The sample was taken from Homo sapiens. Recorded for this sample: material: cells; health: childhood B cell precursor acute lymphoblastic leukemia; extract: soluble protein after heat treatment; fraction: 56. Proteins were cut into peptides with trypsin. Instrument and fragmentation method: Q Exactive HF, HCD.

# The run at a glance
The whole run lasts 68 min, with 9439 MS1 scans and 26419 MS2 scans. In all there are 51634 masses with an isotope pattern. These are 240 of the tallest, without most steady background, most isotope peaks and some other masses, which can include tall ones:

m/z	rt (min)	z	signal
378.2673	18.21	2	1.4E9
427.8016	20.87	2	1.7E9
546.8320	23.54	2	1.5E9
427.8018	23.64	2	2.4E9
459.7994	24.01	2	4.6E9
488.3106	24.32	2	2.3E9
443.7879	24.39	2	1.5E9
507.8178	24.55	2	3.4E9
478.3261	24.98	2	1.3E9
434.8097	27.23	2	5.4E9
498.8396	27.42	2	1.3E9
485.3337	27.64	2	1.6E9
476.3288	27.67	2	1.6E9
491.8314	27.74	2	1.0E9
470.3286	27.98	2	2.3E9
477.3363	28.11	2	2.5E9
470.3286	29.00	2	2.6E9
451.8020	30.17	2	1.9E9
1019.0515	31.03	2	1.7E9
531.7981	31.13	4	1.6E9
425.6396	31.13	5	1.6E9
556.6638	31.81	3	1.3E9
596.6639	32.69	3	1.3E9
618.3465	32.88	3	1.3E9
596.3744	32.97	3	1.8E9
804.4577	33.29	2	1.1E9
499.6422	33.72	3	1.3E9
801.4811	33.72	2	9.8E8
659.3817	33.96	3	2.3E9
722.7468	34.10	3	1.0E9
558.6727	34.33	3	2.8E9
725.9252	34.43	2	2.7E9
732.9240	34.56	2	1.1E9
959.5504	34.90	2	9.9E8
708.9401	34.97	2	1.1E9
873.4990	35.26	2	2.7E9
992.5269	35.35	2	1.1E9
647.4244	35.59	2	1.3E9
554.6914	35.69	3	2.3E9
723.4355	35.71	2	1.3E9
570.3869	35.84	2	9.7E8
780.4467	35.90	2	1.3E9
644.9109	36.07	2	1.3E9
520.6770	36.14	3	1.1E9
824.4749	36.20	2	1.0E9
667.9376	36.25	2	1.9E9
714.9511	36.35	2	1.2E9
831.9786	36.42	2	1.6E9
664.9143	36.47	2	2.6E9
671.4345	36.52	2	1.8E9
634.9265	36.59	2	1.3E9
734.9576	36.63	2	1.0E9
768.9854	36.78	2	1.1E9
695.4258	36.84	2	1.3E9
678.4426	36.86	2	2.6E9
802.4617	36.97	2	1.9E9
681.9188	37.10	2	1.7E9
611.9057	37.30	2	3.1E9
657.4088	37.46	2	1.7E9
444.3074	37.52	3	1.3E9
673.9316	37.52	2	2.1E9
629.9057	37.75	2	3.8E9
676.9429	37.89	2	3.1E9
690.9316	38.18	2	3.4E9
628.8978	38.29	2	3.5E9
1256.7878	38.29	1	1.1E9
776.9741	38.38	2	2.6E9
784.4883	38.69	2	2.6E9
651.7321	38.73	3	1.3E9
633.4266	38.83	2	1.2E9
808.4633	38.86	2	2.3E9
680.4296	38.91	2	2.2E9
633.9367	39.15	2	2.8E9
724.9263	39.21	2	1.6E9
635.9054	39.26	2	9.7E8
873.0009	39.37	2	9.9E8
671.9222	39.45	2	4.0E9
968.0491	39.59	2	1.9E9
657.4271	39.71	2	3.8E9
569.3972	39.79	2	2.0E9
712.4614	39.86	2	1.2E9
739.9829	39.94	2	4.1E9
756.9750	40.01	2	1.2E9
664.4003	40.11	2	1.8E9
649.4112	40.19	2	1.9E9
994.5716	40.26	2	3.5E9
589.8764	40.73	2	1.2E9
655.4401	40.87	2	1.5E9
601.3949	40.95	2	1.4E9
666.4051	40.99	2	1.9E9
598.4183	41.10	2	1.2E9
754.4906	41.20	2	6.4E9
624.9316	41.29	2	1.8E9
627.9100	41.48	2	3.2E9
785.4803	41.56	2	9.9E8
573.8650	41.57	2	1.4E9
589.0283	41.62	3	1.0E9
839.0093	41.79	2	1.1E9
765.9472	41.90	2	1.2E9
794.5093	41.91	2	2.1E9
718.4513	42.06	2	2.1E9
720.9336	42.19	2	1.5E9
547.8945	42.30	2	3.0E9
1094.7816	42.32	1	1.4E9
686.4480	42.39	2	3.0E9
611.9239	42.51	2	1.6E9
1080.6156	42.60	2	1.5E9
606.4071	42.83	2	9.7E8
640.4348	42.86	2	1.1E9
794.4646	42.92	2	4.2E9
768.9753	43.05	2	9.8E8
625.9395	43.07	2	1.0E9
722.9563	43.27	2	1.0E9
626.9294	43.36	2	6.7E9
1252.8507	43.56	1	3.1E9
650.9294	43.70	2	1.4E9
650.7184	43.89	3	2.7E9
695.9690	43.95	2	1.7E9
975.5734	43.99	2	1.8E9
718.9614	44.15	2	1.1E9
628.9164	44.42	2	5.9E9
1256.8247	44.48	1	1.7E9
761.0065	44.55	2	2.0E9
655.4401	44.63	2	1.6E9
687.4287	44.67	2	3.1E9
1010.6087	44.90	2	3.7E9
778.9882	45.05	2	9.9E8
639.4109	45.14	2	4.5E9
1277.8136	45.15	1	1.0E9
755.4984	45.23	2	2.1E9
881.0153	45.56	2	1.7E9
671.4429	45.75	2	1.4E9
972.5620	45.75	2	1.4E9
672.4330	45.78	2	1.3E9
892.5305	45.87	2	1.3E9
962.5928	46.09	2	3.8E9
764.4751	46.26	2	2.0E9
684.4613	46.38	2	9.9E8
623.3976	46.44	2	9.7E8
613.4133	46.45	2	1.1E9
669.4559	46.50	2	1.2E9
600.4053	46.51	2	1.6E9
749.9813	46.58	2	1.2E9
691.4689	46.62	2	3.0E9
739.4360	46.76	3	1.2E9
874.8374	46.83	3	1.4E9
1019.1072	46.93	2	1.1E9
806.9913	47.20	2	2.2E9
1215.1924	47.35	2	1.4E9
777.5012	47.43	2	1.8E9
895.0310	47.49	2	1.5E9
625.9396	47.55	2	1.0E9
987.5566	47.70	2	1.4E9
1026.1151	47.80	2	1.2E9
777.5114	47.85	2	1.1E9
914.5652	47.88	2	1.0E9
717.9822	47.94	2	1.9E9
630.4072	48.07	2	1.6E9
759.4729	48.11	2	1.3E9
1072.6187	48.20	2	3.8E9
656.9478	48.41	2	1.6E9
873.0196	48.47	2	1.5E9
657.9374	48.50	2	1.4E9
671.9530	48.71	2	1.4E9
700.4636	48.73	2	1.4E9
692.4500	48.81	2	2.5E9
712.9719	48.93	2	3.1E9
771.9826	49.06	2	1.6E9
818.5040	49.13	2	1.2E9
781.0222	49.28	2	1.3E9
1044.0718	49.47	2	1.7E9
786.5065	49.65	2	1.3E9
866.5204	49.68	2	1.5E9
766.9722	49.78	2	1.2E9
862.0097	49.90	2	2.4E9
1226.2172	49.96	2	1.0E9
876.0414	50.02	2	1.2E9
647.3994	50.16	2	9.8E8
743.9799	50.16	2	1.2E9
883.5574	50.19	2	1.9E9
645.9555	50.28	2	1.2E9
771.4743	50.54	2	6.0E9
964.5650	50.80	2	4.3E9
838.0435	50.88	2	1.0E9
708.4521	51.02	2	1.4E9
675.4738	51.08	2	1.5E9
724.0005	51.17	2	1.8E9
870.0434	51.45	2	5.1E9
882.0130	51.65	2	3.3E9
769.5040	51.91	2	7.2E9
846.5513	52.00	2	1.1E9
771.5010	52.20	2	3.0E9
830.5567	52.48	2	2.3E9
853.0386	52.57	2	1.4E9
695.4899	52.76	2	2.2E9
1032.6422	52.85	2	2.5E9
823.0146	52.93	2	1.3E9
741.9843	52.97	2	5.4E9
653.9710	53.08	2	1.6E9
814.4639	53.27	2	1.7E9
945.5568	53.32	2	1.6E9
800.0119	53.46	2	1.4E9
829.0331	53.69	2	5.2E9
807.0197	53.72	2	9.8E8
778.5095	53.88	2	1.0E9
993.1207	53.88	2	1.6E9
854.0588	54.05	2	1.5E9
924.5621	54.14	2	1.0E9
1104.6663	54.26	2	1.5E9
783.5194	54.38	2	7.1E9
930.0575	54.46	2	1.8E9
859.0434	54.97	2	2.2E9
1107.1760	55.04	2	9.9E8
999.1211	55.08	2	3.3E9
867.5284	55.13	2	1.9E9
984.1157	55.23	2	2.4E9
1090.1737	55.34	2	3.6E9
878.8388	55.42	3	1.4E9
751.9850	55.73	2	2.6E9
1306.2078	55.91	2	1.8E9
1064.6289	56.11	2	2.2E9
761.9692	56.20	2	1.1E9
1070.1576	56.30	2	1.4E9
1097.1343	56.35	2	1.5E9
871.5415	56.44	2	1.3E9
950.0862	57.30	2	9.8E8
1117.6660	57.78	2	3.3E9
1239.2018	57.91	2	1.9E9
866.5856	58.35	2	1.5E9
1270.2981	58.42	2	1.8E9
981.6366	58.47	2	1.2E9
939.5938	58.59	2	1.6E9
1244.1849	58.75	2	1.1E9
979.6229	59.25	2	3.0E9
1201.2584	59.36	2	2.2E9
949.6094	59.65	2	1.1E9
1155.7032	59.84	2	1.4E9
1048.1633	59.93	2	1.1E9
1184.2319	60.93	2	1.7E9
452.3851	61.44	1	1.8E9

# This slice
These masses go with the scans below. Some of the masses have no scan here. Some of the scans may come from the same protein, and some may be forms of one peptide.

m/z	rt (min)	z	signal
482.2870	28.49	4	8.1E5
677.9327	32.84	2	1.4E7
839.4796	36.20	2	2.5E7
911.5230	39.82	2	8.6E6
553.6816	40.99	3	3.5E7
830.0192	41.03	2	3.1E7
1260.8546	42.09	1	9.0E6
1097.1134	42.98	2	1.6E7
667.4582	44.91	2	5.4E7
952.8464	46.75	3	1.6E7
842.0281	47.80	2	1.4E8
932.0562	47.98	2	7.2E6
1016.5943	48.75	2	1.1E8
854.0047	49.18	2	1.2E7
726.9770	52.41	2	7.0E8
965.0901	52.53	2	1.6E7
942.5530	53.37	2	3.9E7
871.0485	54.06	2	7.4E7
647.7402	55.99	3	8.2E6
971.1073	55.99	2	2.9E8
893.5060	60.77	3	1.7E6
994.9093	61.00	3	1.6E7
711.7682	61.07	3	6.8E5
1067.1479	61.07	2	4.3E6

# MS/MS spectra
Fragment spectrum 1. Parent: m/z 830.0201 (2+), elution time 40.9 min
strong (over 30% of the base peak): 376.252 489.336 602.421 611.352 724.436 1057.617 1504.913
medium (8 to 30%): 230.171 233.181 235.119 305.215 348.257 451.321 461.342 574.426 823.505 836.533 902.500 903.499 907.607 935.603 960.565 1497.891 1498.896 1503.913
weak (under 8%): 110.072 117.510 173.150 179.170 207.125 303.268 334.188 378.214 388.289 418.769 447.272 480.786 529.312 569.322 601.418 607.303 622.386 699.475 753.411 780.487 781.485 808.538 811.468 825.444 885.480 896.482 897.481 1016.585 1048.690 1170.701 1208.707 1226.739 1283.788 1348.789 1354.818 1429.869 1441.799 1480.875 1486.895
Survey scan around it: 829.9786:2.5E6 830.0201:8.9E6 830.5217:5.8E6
Match: [TMTpro]-ALLPHVLC[Carbamidomethyl]K[TMTpro]
Match confidence: confident
Peaks accounted for: y1 451.321; y2 611.352; y3 724.436; y4 823.505; y5 960.565; y5²⁺ 480.786; y6 1057.617; y6²⁺ 529.312; y7 1170.701; y8 1283.788; b1 376.252; b2 489.336; b3 602.421; b4 699.475; b5 836.533; b5²⁺ 418.769; b6 935.603; b7 1048.690; b8 1208.707; a1 348.257; a2 461.342; a3 574.426; a5 808.538; a6 907.607; internal PH-CO 207.125; internal PH 235.119; internal PHV 334.188; internal LPHV 447.272; internal PHVLC[Carbamidomethyl] 607.303; imm H 110.072; whole tag 305.215

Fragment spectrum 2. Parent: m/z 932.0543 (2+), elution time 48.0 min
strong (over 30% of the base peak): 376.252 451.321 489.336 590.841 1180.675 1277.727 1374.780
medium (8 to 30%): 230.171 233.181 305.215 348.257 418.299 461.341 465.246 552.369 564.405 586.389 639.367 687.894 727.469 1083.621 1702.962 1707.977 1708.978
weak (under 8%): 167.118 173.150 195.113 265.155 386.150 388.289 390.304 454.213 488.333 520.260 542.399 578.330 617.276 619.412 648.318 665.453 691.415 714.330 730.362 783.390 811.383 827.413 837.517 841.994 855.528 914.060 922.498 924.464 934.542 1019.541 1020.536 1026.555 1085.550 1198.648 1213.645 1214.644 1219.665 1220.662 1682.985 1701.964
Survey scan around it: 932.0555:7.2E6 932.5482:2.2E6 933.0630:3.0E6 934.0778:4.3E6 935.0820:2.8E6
Match: [TMTpro]-C[Carbamidomethyl]IISGSYILTK[TMTpro]
Match confidence: fairly confident
Peaks accounted for: y1 451.321; y2 552.369; y3 665.453; b1 465.246; b2 578.330; b3 691.415; b6 922.498; b8 1198.648; whole tag 305.215

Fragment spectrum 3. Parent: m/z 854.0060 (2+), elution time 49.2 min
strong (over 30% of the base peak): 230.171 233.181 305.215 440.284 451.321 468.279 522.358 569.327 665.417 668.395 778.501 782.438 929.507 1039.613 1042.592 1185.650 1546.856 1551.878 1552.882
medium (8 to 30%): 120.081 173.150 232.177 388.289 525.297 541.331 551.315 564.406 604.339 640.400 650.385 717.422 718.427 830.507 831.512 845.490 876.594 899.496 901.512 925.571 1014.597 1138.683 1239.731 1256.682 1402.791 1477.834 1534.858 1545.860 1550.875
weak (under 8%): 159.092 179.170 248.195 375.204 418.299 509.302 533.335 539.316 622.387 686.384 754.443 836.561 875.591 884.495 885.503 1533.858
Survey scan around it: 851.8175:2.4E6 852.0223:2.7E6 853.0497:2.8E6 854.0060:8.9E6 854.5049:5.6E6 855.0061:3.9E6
Match: [TMTpro]-YTVNFLE[Methyl]AK[TMTpro]
Match confidence: fairly confident
Peaks accounted for: y1 451.321; y2 522.358; y3 665.417; y4 778.501; y5 925.571; y6 1039.613; y7 1138.683; y8 1239.731; b1 468.279; b2 569.327; b3 668.395; b4 782.438; b5 929.507; b6 1042.592; b7 1185.650; b8 1256.682; b2-H2O 551.315; b3-H2O 650.385; a1 440.284; a2 541.331; a3 640.400; a4 754.443; a5 901.512; a6 1014.597; prec-NH3²⁺ 845.490; internal NFL 375.204; imm F 120.081; whole tag 305.215

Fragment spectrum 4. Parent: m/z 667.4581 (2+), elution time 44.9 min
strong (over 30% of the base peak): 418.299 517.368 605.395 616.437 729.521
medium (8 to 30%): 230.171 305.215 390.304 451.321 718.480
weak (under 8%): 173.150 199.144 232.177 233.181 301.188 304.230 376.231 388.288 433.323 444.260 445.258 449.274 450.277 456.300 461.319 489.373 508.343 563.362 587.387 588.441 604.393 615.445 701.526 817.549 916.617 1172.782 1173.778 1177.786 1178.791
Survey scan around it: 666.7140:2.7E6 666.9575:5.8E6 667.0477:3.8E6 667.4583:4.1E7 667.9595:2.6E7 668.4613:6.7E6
Match: [TMTpro]-IVVIPGK[TMTpro]
Match confidence: confident
Peaks accounted for: y1 451.321; y2 508.343; y3 605.395; y4 718.480; y5 817.549; y6 916.617; b1 418.299; b2 517.368; b3 616.437; b4 729.521; y3-H2O 587.387; a1 390.304; a2 489.373; a3 588.441; a4 701.526; internal VV 199.144; whole tag 305.215

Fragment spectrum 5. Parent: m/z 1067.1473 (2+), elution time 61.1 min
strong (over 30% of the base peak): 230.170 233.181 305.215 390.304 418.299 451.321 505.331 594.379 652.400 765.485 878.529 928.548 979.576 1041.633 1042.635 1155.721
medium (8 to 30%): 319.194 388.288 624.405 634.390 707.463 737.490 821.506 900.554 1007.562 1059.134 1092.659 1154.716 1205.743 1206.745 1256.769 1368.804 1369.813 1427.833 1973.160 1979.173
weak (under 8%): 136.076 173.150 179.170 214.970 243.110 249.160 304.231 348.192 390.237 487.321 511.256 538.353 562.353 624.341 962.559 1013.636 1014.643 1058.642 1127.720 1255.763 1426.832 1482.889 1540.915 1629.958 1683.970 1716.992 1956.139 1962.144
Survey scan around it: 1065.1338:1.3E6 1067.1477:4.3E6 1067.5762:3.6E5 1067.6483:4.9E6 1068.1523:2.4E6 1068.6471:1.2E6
Match: [TMTpro]-LSFLYLITGNLE[Methyl]K[TMTpro]
Match confidence: fairly confident
Peaks accounted for: y1 451.321; y2 594.379; y3 707.463; y4 821.506; y5 878.529; y6 979.576; y7 1092.659; y8 1205.743; y9 1368.804; b1 418.299; b2 505.331; b3 652.400; b4 765.485; b5 928.548; b6 1041.633; b7 1154.716; b8 1255.763; b10 1426.832; b2-H2O 487.321; b3-H2O 634.390; a1 390.304; a3 624.405; a4 737.490; a5 900.554; a6 1013.636; prec-NH3²⁺ 1058.642; internal SFL 348.192; internal LYL 390.237; internal SFLY 511.256; imm Y 136.076; whole tag 305.215; a6 isotope 1014.643; b6 isotope 1042.635; prec-NH3²⁺ isotope 1059.134; y8 isotope 1206.745; y9 isotope 1369.813

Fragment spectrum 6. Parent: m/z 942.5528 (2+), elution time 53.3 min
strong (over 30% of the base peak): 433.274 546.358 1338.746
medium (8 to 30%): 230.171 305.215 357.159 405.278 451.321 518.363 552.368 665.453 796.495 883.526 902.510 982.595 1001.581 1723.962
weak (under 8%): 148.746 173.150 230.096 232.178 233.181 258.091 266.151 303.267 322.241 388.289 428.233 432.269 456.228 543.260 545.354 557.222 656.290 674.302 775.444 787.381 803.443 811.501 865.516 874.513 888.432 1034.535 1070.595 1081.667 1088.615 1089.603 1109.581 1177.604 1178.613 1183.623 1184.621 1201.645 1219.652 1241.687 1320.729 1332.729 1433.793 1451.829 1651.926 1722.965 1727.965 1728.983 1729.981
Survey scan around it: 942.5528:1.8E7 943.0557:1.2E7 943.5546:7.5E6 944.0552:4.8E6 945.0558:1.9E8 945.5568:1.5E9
Match: [TMTpro]-QIPC[Carbamidomethyl]VVSMLTK[TMTpro]
Match confidence: confident
Peaks accounted for: y1 451.321; y2 552.368; y3 665.453; y4 796.495; y5 883.526; y6 982.595; y7 1081.667; y8 1241.687; y9 1338.746; y10 1451.829; b1 433.274; b2 546.358; b4 803.443; b5 902.510; b6 1001.581; b7 1088.615; b8 1219.652; b9 1332.729; b10 1433.793; y5-H2O 865.516; y9-H2O 1320.729; b7-H2O 1070.595; b8-H2O 1201.645; a1 405.278; a2 518.363; a4 775.444; a5 874.513; internal PC[Carbamidomethyl]-CO 230.096; internal PC[Carbamidomethyl] 258.091; internal PC[Carbamidomethyl]V 357.159; internal PC[Carbamidomethyl]VV 456.228; internal PC[Carbamidomethyl]VVS 543.260; internal PC[Carbamidomethyl]VVSM 674.302; whole tag 305.215

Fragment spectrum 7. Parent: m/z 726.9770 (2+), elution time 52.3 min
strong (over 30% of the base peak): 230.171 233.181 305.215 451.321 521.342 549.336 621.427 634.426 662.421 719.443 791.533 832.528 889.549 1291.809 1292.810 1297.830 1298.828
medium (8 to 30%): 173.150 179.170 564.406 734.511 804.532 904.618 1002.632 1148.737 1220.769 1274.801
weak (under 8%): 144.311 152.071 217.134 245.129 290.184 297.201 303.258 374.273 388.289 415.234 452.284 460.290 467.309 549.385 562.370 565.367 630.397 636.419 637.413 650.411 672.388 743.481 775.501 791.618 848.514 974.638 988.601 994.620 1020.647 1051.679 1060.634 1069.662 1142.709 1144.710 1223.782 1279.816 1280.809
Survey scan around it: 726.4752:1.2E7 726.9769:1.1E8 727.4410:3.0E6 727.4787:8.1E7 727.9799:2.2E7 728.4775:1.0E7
Match: [TMTpro]-PFLGIGLK[TMTpro]
Match confidence: confident
Peaks accounted for: y1 451.321; y2 564.406; y3 621.427; y4 734.511; y5 791.533; y6 904.618; y7 1051.679; b2 549.336; b3 662.421; b4 719.443; b5 832.528; b6 889.549; b7 1002.632; a1 374.273; a2 521.342; a3 634.426; a5 804.532; a7 974.638; whole tag 305.215

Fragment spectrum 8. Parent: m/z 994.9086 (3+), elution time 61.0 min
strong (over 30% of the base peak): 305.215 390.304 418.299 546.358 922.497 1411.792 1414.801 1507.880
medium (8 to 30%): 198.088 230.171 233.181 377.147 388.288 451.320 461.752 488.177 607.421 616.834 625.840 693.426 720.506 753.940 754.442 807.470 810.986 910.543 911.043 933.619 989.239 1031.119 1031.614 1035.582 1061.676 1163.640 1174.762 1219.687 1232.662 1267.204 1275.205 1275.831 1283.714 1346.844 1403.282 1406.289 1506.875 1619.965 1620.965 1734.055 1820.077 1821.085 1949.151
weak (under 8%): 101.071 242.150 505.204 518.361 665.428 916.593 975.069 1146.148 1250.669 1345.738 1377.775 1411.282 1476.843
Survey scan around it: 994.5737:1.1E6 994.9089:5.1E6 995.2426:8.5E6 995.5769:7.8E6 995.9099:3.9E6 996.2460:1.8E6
Match: [TMTpro]-IQFNDLQSLLC[Carbamidomethyl]ATLQNVLRK[TMTpro]
Match confidence: confident
Peaks accounted for: y1 451.320; y2 607.421; y3 720.506; y5 933.619; y6 1061.676; y7 1174.762; y9 1346.844; y10 1506.875; y10²⁺ 753.940; y11 1619.965; y13 1820.077; y13²⁺ 910.543; y15²⁺ 1031.119; b1 418.299; b2 546.358; b3 693.426; b4 807.470; b5 922.497; b6 1035.582; b7 1163.640; b8 1250.669; b10 1476.843; y5-NH3 916.593; b8-H2O 1232.662; b9-H2O 1345.738; a1 390.304; a2 518.361; a3 665.428; prec-NH3³⁺ 989.239; internal LQ 242.150; internal FND 377.147; internal QFND 505.204; imm Q 101.071; whole tag 305.215; y10²⁺ isotope 754.442; y13²⁺ isotope 911.043; y10 isotope 1507.880; y11 isotope 1620.965; y13 isotope 1821.085

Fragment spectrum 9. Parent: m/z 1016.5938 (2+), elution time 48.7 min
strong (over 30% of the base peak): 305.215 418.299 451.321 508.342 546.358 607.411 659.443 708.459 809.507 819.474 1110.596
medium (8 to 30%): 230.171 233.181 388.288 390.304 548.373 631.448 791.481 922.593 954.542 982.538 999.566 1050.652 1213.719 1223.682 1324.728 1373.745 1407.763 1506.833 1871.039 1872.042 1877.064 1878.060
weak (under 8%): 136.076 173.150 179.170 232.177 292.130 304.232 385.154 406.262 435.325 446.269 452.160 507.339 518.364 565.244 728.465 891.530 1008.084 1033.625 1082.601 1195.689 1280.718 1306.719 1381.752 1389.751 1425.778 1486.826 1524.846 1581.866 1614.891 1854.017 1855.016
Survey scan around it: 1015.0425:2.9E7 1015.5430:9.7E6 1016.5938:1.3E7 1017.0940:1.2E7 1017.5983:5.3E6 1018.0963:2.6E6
Match: [TMTpro]-LQLC[Carbamidomethyl]YQLTTVGK[TMTpro]
Match confidence: confident
Peaks accounted for: y1 451.321; y2 508.342; y3 607.411; y4 708.459; y5 809.507; y6 922.593; y7 1050.652; y8 1213.719; y9 1373.745; y10 1486.826; y11 1614.891; b1 418.299; b2 546.358; b3 659.443; b4 819.474; b5 982.538; b6 1110.596; b7 1223.682; b8 1324.728; b9 1425.778; b10 1524.846; b11 1581.866; y7-NH3 1033.625; b8-H2O 1306.719; b9-H2O 1407.763; b10-H2O 1506.833; a1 390.304; a2 518.364; a3 631.448; a4 791.481; a5 954.542; a6 1082.601; a7 1195.689; prec-NH3²⁺ 1008.084; internal YQ 292.130; internal C[Carbamidomethyl]YQ 452.160; internal QLC[Carbamidomethyl]Y 565.244; imm Y 136.076; whole tag 305.215

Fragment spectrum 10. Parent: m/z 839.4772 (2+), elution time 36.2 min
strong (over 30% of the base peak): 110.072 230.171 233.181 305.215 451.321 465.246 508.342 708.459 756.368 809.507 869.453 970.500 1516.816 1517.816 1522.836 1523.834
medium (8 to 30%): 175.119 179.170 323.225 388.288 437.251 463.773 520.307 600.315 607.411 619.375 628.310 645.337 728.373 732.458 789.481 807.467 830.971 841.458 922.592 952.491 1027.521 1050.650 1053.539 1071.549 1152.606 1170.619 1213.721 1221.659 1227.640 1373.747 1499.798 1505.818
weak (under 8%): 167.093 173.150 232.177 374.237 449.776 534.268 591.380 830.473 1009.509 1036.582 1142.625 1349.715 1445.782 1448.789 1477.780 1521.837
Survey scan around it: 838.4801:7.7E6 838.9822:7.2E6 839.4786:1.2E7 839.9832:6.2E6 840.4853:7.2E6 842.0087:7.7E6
Compared with scan 9, this peptide measures about 354.23 Da lighter. Recurring here: scan 9's y1, y2, y3, y4, y5, y6, y7 and y8. Shifted by that mass: scan 9's b4 to 465.246 (b1 here), b5 to 628.310 (b2 here), b6 to 756.368 (b3 here), b7 to 869.453 (b4 here), b8 to 970.500 (b5 here).
Match: [TMTpro]-C[Carbamidomethyl]YQLTTVGK[TMTpro]
Match confidence: confident
Peaks accounted for: y1 451.321; y2 508.342; y3 607.411; y4 708.459; y5 809.507; y6 922.592; y7 1050.650; y8 1213.721; b1 465.246; b2 628.310; b3 756.368; b4 869.453; b5 970.500; b6 1071.549; b7 1170.619; b8 1227.640; b5-H2O 952.491; b6-H2O 1053.539; b7-H2O 1152.606; a1 437.251; a2 600.315; a3 728.373; a4 841.458; a7 1142.625; prec-H2O²⁺ 830.473; prec-NH3²⁺ 830.971; whole tag 305.215

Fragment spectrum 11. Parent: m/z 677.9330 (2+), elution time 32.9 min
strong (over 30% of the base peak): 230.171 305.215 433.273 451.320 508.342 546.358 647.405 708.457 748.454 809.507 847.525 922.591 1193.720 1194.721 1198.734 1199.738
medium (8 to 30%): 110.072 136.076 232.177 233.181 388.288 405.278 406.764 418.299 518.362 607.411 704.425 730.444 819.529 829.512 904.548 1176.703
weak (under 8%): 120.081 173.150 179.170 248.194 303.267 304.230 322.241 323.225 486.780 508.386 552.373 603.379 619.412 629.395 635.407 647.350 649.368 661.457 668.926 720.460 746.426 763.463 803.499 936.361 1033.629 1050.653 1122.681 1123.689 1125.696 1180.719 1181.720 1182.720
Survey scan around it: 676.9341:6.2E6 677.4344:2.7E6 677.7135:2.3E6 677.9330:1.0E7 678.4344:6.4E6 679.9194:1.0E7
Compared with scan 10, this peptide measures about 323.09 Da lighter. Shared peaks include that scan's y1, y2, y3, y4, y5 and y6. Shifted by that mass: that scan's b3 to 433.273 (b1 here), b4 to 546.358 (b2 here), b5 to 647.405 (b3 here), b6 to 748.454 (b4 here), b7 to 847.525 (b5 here).
Match: [TMTpro]-QLTTVGK[TMTpro]
Match confidence: confident
Peaks accounted for: y1 451.320; y2 508.342; y3 607.411; y4 708.457; y5 809.507; y6 922.591; b1 433.273; b2 546.358; b3 647.405; b4 748.454; b5 847.525; b6 904.548; b3-H2O 629.395; b4-H2O 730.444; b5-H2O 829.512; a1 405.278; a2 518.362; a3 619.412; a4 720.460; a5 819.529; prec-H2O²⁺ 668.926; whole tag 305.215

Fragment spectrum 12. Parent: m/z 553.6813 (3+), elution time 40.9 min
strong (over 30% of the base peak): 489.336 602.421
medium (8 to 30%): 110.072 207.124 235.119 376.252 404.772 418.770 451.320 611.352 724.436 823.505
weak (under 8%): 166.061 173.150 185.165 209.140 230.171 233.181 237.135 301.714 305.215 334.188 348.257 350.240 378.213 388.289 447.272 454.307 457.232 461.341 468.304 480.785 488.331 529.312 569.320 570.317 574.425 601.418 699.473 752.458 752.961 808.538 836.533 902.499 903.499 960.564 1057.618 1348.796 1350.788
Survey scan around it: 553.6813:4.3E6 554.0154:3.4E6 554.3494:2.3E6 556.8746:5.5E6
The same neutral mass as scan 1, in a different charge state and at about the same time. Shared peaks include that scan's y1, y2, y3, y4, y5, y5²⁺, y6 and y6²⁺.
Match: [TMTpro]-ALLPHVLC[Carbamidomethyl]K[TMTpro]
Match confidence: confident
Peaks accounted for: y1 451.320; y2 611.352; y3 724.436; y4 823.505; y5 960.564; y5²⁺ 480.785; y6 1057.618; y6²⁺ 529.312; b1 376.252; b2 489.336; b3 602.421; b4 699.473; b5 836.533; b5²⁺ 418.770; b6²⁺ 468.304; a1 348.257; a2 461.341; a3 574.425; a5 808.538; internal PH-CO 207.124; internal HV-CO 209.140; internal PH 235.119; internal HV 237.135; internal PHV 334.188; internal LPHV 447.272; imm H 110.072; whole tag 305.215

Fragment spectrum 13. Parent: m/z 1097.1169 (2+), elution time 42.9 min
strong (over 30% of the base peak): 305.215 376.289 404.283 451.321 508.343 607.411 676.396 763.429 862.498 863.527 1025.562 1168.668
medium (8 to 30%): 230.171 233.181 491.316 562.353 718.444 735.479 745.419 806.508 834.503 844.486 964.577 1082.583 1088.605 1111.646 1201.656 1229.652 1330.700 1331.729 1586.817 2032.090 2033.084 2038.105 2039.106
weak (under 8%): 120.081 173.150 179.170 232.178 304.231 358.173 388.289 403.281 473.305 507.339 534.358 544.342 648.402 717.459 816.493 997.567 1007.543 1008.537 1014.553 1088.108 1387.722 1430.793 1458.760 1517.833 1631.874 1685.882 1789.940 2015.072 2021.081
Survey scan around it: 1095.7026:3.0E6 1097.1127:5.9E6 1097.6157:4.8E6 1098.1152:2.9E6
Match: [TMTpro]-VSANSVYGFTGAQVGK[TMTpro]
Match confidence: confident
Peaks accounted for: y1 451.321; y2 508.343; y3 607.411; y5 806.508; y6 863.527; y7 964.577; y8 1111.646; y9 1168.668; y10 1331.729; y11 1430.793; y12 1517.833; y13 1631.874; y15 1789.940; b1 404.283; b2 491.316; b3 562.353; b4 676.396; b5 763.429; b6 862.498; b7 1025.562; b8 1082.583; b9 1229.652; b10 1330.700; b11 1387.722; b12 1458.760; b13 1586.817; b14 1685.882; y4-H2O 717.459; y4-NH3 718.444; b2-H2O 473.305; b3-H2O 544.342; b5-H2O 745.419; b6-H2O 844.486; b7-H2O 1007.543; b7-NH3 1008.537; a1 376.289; a3 534.358; a4 648.402; a6 834.503; a7 997.567; a9 1201.656; prec-H2O²⁺ 1088.108; prec-NH3²⁺ 1088.605; internal TGAQ 358.173; imm F 120.081; whole tag 305.215

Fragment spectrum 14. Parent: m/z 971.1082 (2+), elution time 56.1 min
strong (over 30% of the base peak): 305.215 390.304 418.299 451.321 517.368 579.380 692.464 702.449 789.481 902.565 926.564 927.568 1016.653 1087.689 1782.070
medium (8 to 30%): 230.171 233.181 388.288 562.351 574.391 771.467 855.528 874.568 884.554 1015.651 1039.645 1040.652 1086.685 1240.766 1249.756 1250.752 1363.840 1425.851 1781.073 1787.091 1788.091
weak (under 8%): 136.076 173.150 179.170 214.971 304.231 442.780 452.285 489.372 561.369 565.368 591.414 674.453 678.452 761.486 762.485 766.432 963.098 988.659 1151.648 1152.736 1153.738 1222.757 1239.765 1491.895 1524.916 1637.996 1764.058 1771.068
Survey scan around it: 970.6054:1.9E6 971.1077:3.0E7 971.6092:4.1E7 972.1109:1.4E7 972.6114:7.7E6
Match: [TMTpro]-LVGQSIIAYLQK[TMTpro]
Match confidence: confident
Peaks accounted for: y1 451.321; y2 579.380; y3 692.464; y4 855.528; y5 926.564; y6 1039.645; y7 1152.736; y8 1239.765; b1 418.299; b2 517.368; b3 574.391; b4 702.449; b5 789.481; b6 902.565; b7 1015.651; b8 1086.685; b9 1249.756; y2-H2O 561.369; y2-NH3 562.351; y3-H2O 674.453; b5-H2O 771.467; b6-H2O 884.554; a1 390.304; a2 489.372; a5 761.486; a6 874.568; imm Y 136.076; whole tag 305.215; y5 isotope 927.568; b7 isotope 1016.653; y7 isotope 1153.738

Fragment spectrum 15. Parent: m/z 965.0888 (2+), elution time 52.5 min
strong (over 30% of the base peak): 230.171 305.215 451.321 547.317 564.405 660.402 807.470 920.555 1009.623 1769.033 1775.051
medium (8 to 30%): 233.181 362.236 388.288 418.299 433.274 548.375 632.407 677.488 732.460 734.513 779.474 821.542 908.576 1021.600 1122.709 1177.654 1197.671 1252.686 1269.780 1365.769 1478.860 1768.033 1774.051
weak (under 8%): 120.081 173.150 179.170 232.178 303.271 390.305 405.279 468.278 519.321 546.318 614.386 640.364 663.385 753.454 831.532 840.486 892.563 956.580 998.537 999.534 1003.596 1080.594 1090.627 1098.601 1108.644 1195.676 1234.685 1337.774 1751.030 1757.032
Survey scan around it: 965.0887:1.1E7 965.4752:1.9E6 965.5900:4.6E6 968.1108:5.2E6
Match: [TMTpro]-GANIFLTSSGLIK[TMTpro]
Match confidence: confident
Peaks accounted for: y1 451.321; y2 564.405; y3 677.488; y4 734.513; y5 821.542; y6 908.576; y7 1009.623; y8 1122.709; y9 1269.780; b1 362.236; b2 433.274; b3 547.317; b4 660.402; b5 807.470; b6 920.555; b7 1021.600; b8 1108.644; b9 1195.676; b10 1252.686; b11 1365.769; b12 1478.860; b7-H2O 1003.596; b8-H2O 1090.627; b9-H2O 1177.654; b10-H2O 1234.685; a2 405.279; a3 519.321; a4 632.407; a5 779.474; a6 892.563; a11 1337.774; prec-NH3²⁺ 956.580; imm F 120.081; whole tag 305.215

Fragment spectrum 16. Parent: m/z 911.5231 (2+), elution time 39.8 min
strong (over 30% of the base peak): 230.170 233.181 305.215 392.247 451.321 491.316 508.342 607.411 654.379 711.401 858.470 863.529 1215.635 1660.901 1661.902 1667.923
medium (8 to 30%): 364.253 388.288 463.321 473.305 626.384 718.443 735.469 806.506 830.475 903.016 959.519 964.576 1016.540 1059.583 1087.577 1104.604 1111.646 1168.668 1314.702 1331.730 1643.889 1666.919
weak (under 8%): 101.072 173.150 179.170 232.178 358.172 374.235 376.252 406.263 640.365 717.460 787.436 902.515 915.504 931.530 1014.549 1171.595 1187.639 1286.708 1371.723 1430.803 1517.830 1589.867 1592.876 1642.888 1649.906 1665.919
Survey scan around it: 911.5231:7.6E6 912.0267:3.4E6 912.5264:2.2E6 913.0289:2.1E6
Compared with scan 13, the neutral mass is about 371.19 Da lighter. Recurring here: scan 13's y3, y5, y6, y7, y8, y9, y10 and y11. Moved by the same mass: that scan's b5 to 392.247 (b1 here), b6 to 491.316 (b2 here), b7 to 654.379 (b3 here), b8 to 711.401 (b4 here), b9 to 858.470 (b5 here).
Match: [TMTpro]-SVYGFTGAQVGK[TMTpro]
Match confidence: confident
Peaks accounted for: y1 451.321; y2 508.342; y3 607.411; y4 735.469; y5 806.506; y6 863.529; y7 964.576; y8 1111.646; y9 1168.668; y10 1331.730; y11 1430.803; b1 392.247; b2 491.316; b3 654.379; b4 711.401; b5 858.470; b6 959.519; b7 1016.540; b8 1087.577; b9 1215.635; b10 1314.702; b11 1371.723; y4-H2O 717.460; y4-NH3 718.443; b2-H2O 473.305; a1 364.253; a2 463.321; a3 626.384; a5 830.475; a8 1059.583; a9 1187.639; a10 1286.708; prec-H2O²⁺ 902.515; prec-NH3²⁺ 903.016; internal TGAQ 358.172; imm Q 101.072; whole tag 305.215

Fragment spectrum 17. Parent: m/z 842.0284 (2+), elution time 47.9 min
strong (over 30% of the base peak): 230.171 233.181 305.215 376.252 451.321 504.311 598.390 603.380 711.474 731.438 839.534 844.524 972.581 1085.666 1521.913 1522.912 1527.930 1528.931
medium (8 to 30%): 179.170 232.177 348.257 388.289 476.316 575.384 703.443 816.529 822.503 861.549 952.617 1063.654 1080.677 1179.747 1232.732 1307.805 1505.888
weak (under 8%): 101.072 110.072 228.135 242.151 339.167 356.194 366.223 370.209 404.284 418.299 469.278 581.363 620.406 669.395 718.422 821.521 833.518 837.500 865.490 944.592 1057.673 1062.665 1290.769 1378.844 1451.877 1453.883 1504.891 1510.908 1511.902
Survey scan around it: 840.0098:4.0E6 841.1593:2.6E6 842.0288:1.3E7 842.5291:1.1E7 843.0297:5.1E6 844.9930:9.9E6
Match: [TMTpro]-AQVQLQLFK[TMTpro]
Match confidence: confident
Peaks accounted for: y1 451.321; y2 598.390; y3 711.474; y4 839.534; y5 952.617; y6 1080.677; y7 1179.747; y8 1307.805; b1 376.252; b2 504.311; b3 603.380; b4 731.438; b5 844.524; b6 972.581; b7 1085.666; b8 1232.732; y2-NH3 581.363; y4-H2O 821.521; y4-NH3 822.503; y6-NH3 1063.654; y8-NH3 1290.769; a1 348.257; a2 476.316; a3 575.384; a4 703.443; a5 816.529; a6 944.592; a7 1057.673; prec-NH3²⁺ 833.518; internal QV 228.135; internal QL 242.151; internal QVQ 356.194; internal QLQ 370.209; internal QVQL 469.278; imm Q 101.072; whole tag 305.215

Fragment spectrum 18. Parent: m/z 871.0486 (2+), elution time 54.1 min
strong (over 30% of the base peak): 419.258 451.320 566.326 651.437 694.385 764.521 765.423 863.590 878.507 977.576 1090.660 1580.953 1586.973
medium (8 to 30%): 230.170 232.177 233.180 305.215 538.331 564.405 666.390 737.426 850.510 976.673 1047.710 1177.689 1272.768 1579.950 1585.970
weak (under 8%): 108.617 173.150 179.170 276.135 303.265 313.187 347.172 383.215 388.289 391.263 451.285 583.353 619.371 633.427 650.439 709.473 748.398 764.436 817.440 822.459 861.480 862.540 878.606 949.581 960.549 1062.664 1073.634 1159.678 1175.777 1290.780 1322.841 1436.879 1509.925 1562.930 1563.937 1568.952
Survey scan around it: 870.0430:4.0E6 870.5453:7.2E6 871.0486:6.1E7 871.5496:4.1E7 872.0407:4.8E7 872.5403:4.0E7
Match: [TMTpro]-NFQAIVISLK[TMTpro]
Match confidence: confident
Peaks accounted for: y1 451.320; y2 564.405; y3 651.437; y4 764.521; y5 863.590; y6 976.673; y7 1047.710; y8 1175.777; y9 1322.841; b1 419.258; b2 566.326; b3 694.385; b4 765.423; b5 878.507; b6 977.576; b7 1090.660; b8 1177.689; b9 1290.780; y3-H2O 633.427; b4-NH3 748.398; b5-NH3 861.480; b6-NH3 960.549; b7-NH3 1073.634; b8-H2O 1159.678; b9-H2O 1272.768; a1 391.263; a2 538.331; a3 666.390; a4 737.426; a5 850.510; a6 949.581; a7 1062.664; prec-NH3²⁺ 862.540; internal FQ 276.135; internal QAI 313.187; internal FQA 347.172; whole tag 305.215

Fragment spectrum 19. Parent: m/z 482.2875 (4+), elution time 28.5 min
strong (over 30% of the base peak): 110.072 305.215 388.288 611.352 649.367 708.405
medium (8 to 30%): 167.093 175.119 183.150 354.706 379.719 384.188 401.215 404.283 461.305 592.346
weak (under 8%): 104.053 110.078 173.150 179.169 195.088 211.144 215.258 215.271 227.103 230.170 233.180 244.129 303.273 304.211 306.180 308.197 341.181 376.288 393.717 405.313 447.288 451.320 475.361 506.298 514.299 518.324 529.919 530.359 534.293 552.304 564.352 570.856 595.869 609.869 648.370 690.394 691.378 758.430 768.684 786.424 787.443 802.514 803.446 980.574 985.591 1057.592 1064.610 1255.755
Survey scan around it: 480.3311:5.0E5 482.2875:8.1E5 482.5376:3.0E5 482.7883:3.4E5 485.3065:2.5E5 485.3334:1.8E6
Match: [TMTpro]-VGMGHK[TMTpro]PPIPER
Match confidence: confident
Peaks accounted for: y1 175.119; y3 401.215; y4 514.299; y5 611.352; y5²⁺ 306.180; y6 708.405; y6²⁺ 354.706; y7²⁺ 570.856; b1 404.283; b2 461.305; b3 592.346; b4 649.367; b5 786.424; b5²⁺ 393.717; b6²⁺ 609.869; y3-NH3 384.188; y6-H2O 690.394; y6-NH3 691.378; a1 376.288; a3 564.352; a5 758.430; internal GH-CO 167.093; internal PI-CO 183.150; internal GH 195.088; internal PI 211.144; internal PE 227.103; internal PPI 308.197; internal K[TMTpro]P 530.359; internal PPIPE 534.293; imm M 104.053; imm H 110.072; whole tag 305.215

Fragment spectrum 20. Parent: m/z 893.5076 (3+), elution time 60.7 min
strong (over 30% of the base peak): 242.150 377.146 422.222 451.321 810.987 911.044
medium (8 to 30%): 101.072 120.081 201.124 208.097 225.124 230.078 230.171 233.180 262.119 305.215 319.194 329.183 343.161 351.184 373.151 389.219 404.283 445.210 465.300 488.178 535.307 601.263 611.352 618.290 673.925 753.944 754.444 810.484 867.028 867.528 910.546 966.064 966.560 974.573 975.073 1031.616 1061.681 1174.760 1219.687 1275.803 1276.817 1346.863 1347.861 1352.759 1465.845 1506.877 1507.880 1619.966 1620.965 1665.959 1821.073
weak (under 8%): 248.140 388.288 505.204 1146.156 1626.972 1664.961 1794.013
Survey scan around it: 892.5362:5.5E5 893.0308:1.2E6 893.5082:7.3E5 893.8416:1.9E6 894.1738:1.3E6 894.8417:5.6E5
Compared with scan 8, the neutral mass is about 304.20 Da lighter. The peaks in common include that scan's y1, y6, y7, y10, y10²⁺, y11 and y13²⁺. Shifted by that mass: that scan's b2 to 242.150, b3 to 389.219, b5 to 618.290.
Match: IQFNDLQSLLC[Carbamidomethyl]ATLQNVLRK[TMTpro]
Match confidence: confident
Peaks accounted for: y1 451.321; y6 1061.681; y7 1174.760; y8 1275.803; y9²⁺ 673.925; y10 1506.877; y10²⁺ 753.944; y11 1619.966; y11²⁺ 810.484; y12²⁺ 867.028; y13²⁺ 910.546; y14²⁺ 974.573; b2 242.150; b3 389.219; b5 618.290; y14-NH3²⁺ 966.064; b2-NH3 225.124; b5-NH3 601.263; internal LQS 329.183; internal NDL 343.161; internal FND 377.146; internal QFND 505.204; imm Q 101.072; imm F 120.081; whole tag 305.215; y10²⁺ isotope 754.444; y11²⁺ isotope 810.987; y12²⁺ isotope 867.528; y14-NH3²⁺ isotope 966.560; y14²⁺ isotope 975.073; y8 isotope 1276.817; y10 isotope 1507.880; y11 isotope 1620.965

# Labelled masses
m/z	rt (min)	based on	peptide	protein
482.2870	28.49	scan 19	[TMTpro]-VGMGHK[TMTpro]PPIPER	MAP3K4
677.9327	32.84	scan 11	[TMTpro]-QLTTVGK[TMTpro]	COPA (or a close relative)
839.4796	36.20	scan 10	[TMTpro]-C[Carbamidomethyl]YQLTTVGK[TMTpro]	COPA
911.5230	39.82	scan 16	[TMTpro]-SVYGFTGAQVGK[TMTpro]	POLD1
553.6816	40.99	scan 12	[TMTpro]-ALLPHVLC[Carbamidomethyl]K[TMTpro]	HNRNPUL2
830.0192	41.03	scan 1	[TMTpro]-ALLPHVLC[Carbamidomethyl]K[TMTpro]	HNRNPUL2
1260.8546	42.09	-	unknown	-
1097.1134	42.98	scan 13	[TMTpro]-VSANSVYGFTGAQVGK[TMTpro]	POLD1
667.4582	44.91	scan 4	[TMTpro]-IVVIPGK[TMTpro]	CARM1
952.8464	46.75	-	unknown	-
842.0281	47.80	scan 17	[TMTpro]-AQVQLQLFK[TMTpro]	SMC1A
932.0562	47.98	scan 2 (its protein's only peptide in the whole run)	[TMTpro]-C[Carbamidomethyl]IISGSYILTK[TMTpro]	FPGT (rests on one peptide)
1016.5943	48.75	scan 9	[TMTpro]-LQLC[Carbamidomethyl]YQLTTVGK[TMTpro]	COPA
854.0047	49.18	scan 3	[TMTpro]-YTVNFLE[Methyl]AK[TMTpro]	CARM1
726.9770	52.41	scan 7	[TMTpro]-PFLGIGLK[TMTpro]	KPNB1
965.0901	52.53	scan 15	[TMTpro]-GANIFLTSSGLIK[TMTpro]	MAP3K4
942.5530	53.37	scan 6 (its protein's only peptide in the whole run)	[TMTpro]-QIPC[Carbamidomethyl]VVSMLTK[TMTpro]	CASP7 (rests on one peptide)
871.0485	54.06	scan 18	[TMTpro]-NFQAIVISLK[TMTpro]	SMC1A
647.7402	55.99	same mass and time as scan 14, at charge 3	[TMTpro]-LVGQSIIAYLQK[TMTpro]	COPA
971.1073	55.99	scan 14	[TMTpro]-LVGQSIIAYLQK[TMTpro]	COPA
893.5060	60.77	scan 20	IQFNDLQSLLC[Carbamidomethyl]ATLQNVLRK[TMTpro]	KPNB1
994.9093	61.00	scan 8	[TMTpro]-IQFNDLQSLLC[Carbamidomethyl]ATLQNVLRK[TMTpro]	KPNB1
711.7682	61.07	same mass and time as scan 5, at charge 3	[TMTpro]-LSFLYLITGNLE[Methyl]K[TMTpro]	COPA
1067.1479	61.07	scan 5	[TMTpro]-LSFLYLITGNLE[Methyl]K[TMTpro]	COPA

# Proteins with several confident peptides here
- Scans 3 and 4: 2 peptides of Histone-arginine methyltransferase CARM1 (CARM1, Q86X55). These scans cover residues 235-241 and 355-363 of its 608 residues.
- Scans 5, 9, 10, 11 and 14: 5 peptides of Coatomer subunit alpha (COPA, P53621). These scans cover residues 620-631, 703-715 and 1010-1021 of its 1224 residues. 1 of the peptides could also come from a close relative.
- Scans 7, 8 and 20: 2 peptides of Importin subunit beta-1 (KPNB1, Q14974). These scans cover residues 575-594 and 652-659 of its 876 residues.
- Scans 13 and 16: 2 peptides of DNA polymerase delta catalytic subunit (POLD1, P28340). These scans cover residues 695-710 of its 1107 residues.
- Scans 15 and 19: 2 peptides of Mitogen-activated protein kinase kinase kinase 4 (MAP3K4, Q9Y6R4). These scans cover residues 1466-1478 and 1558-1569 of its 1608 residues.
- Scans 17 and 18: 2 peptides of Structural maintenance of chromosomes protein 1A (SMC1A, Q14683). These scans cover residues 219-227 and 1181-1190 of its 1233 residues.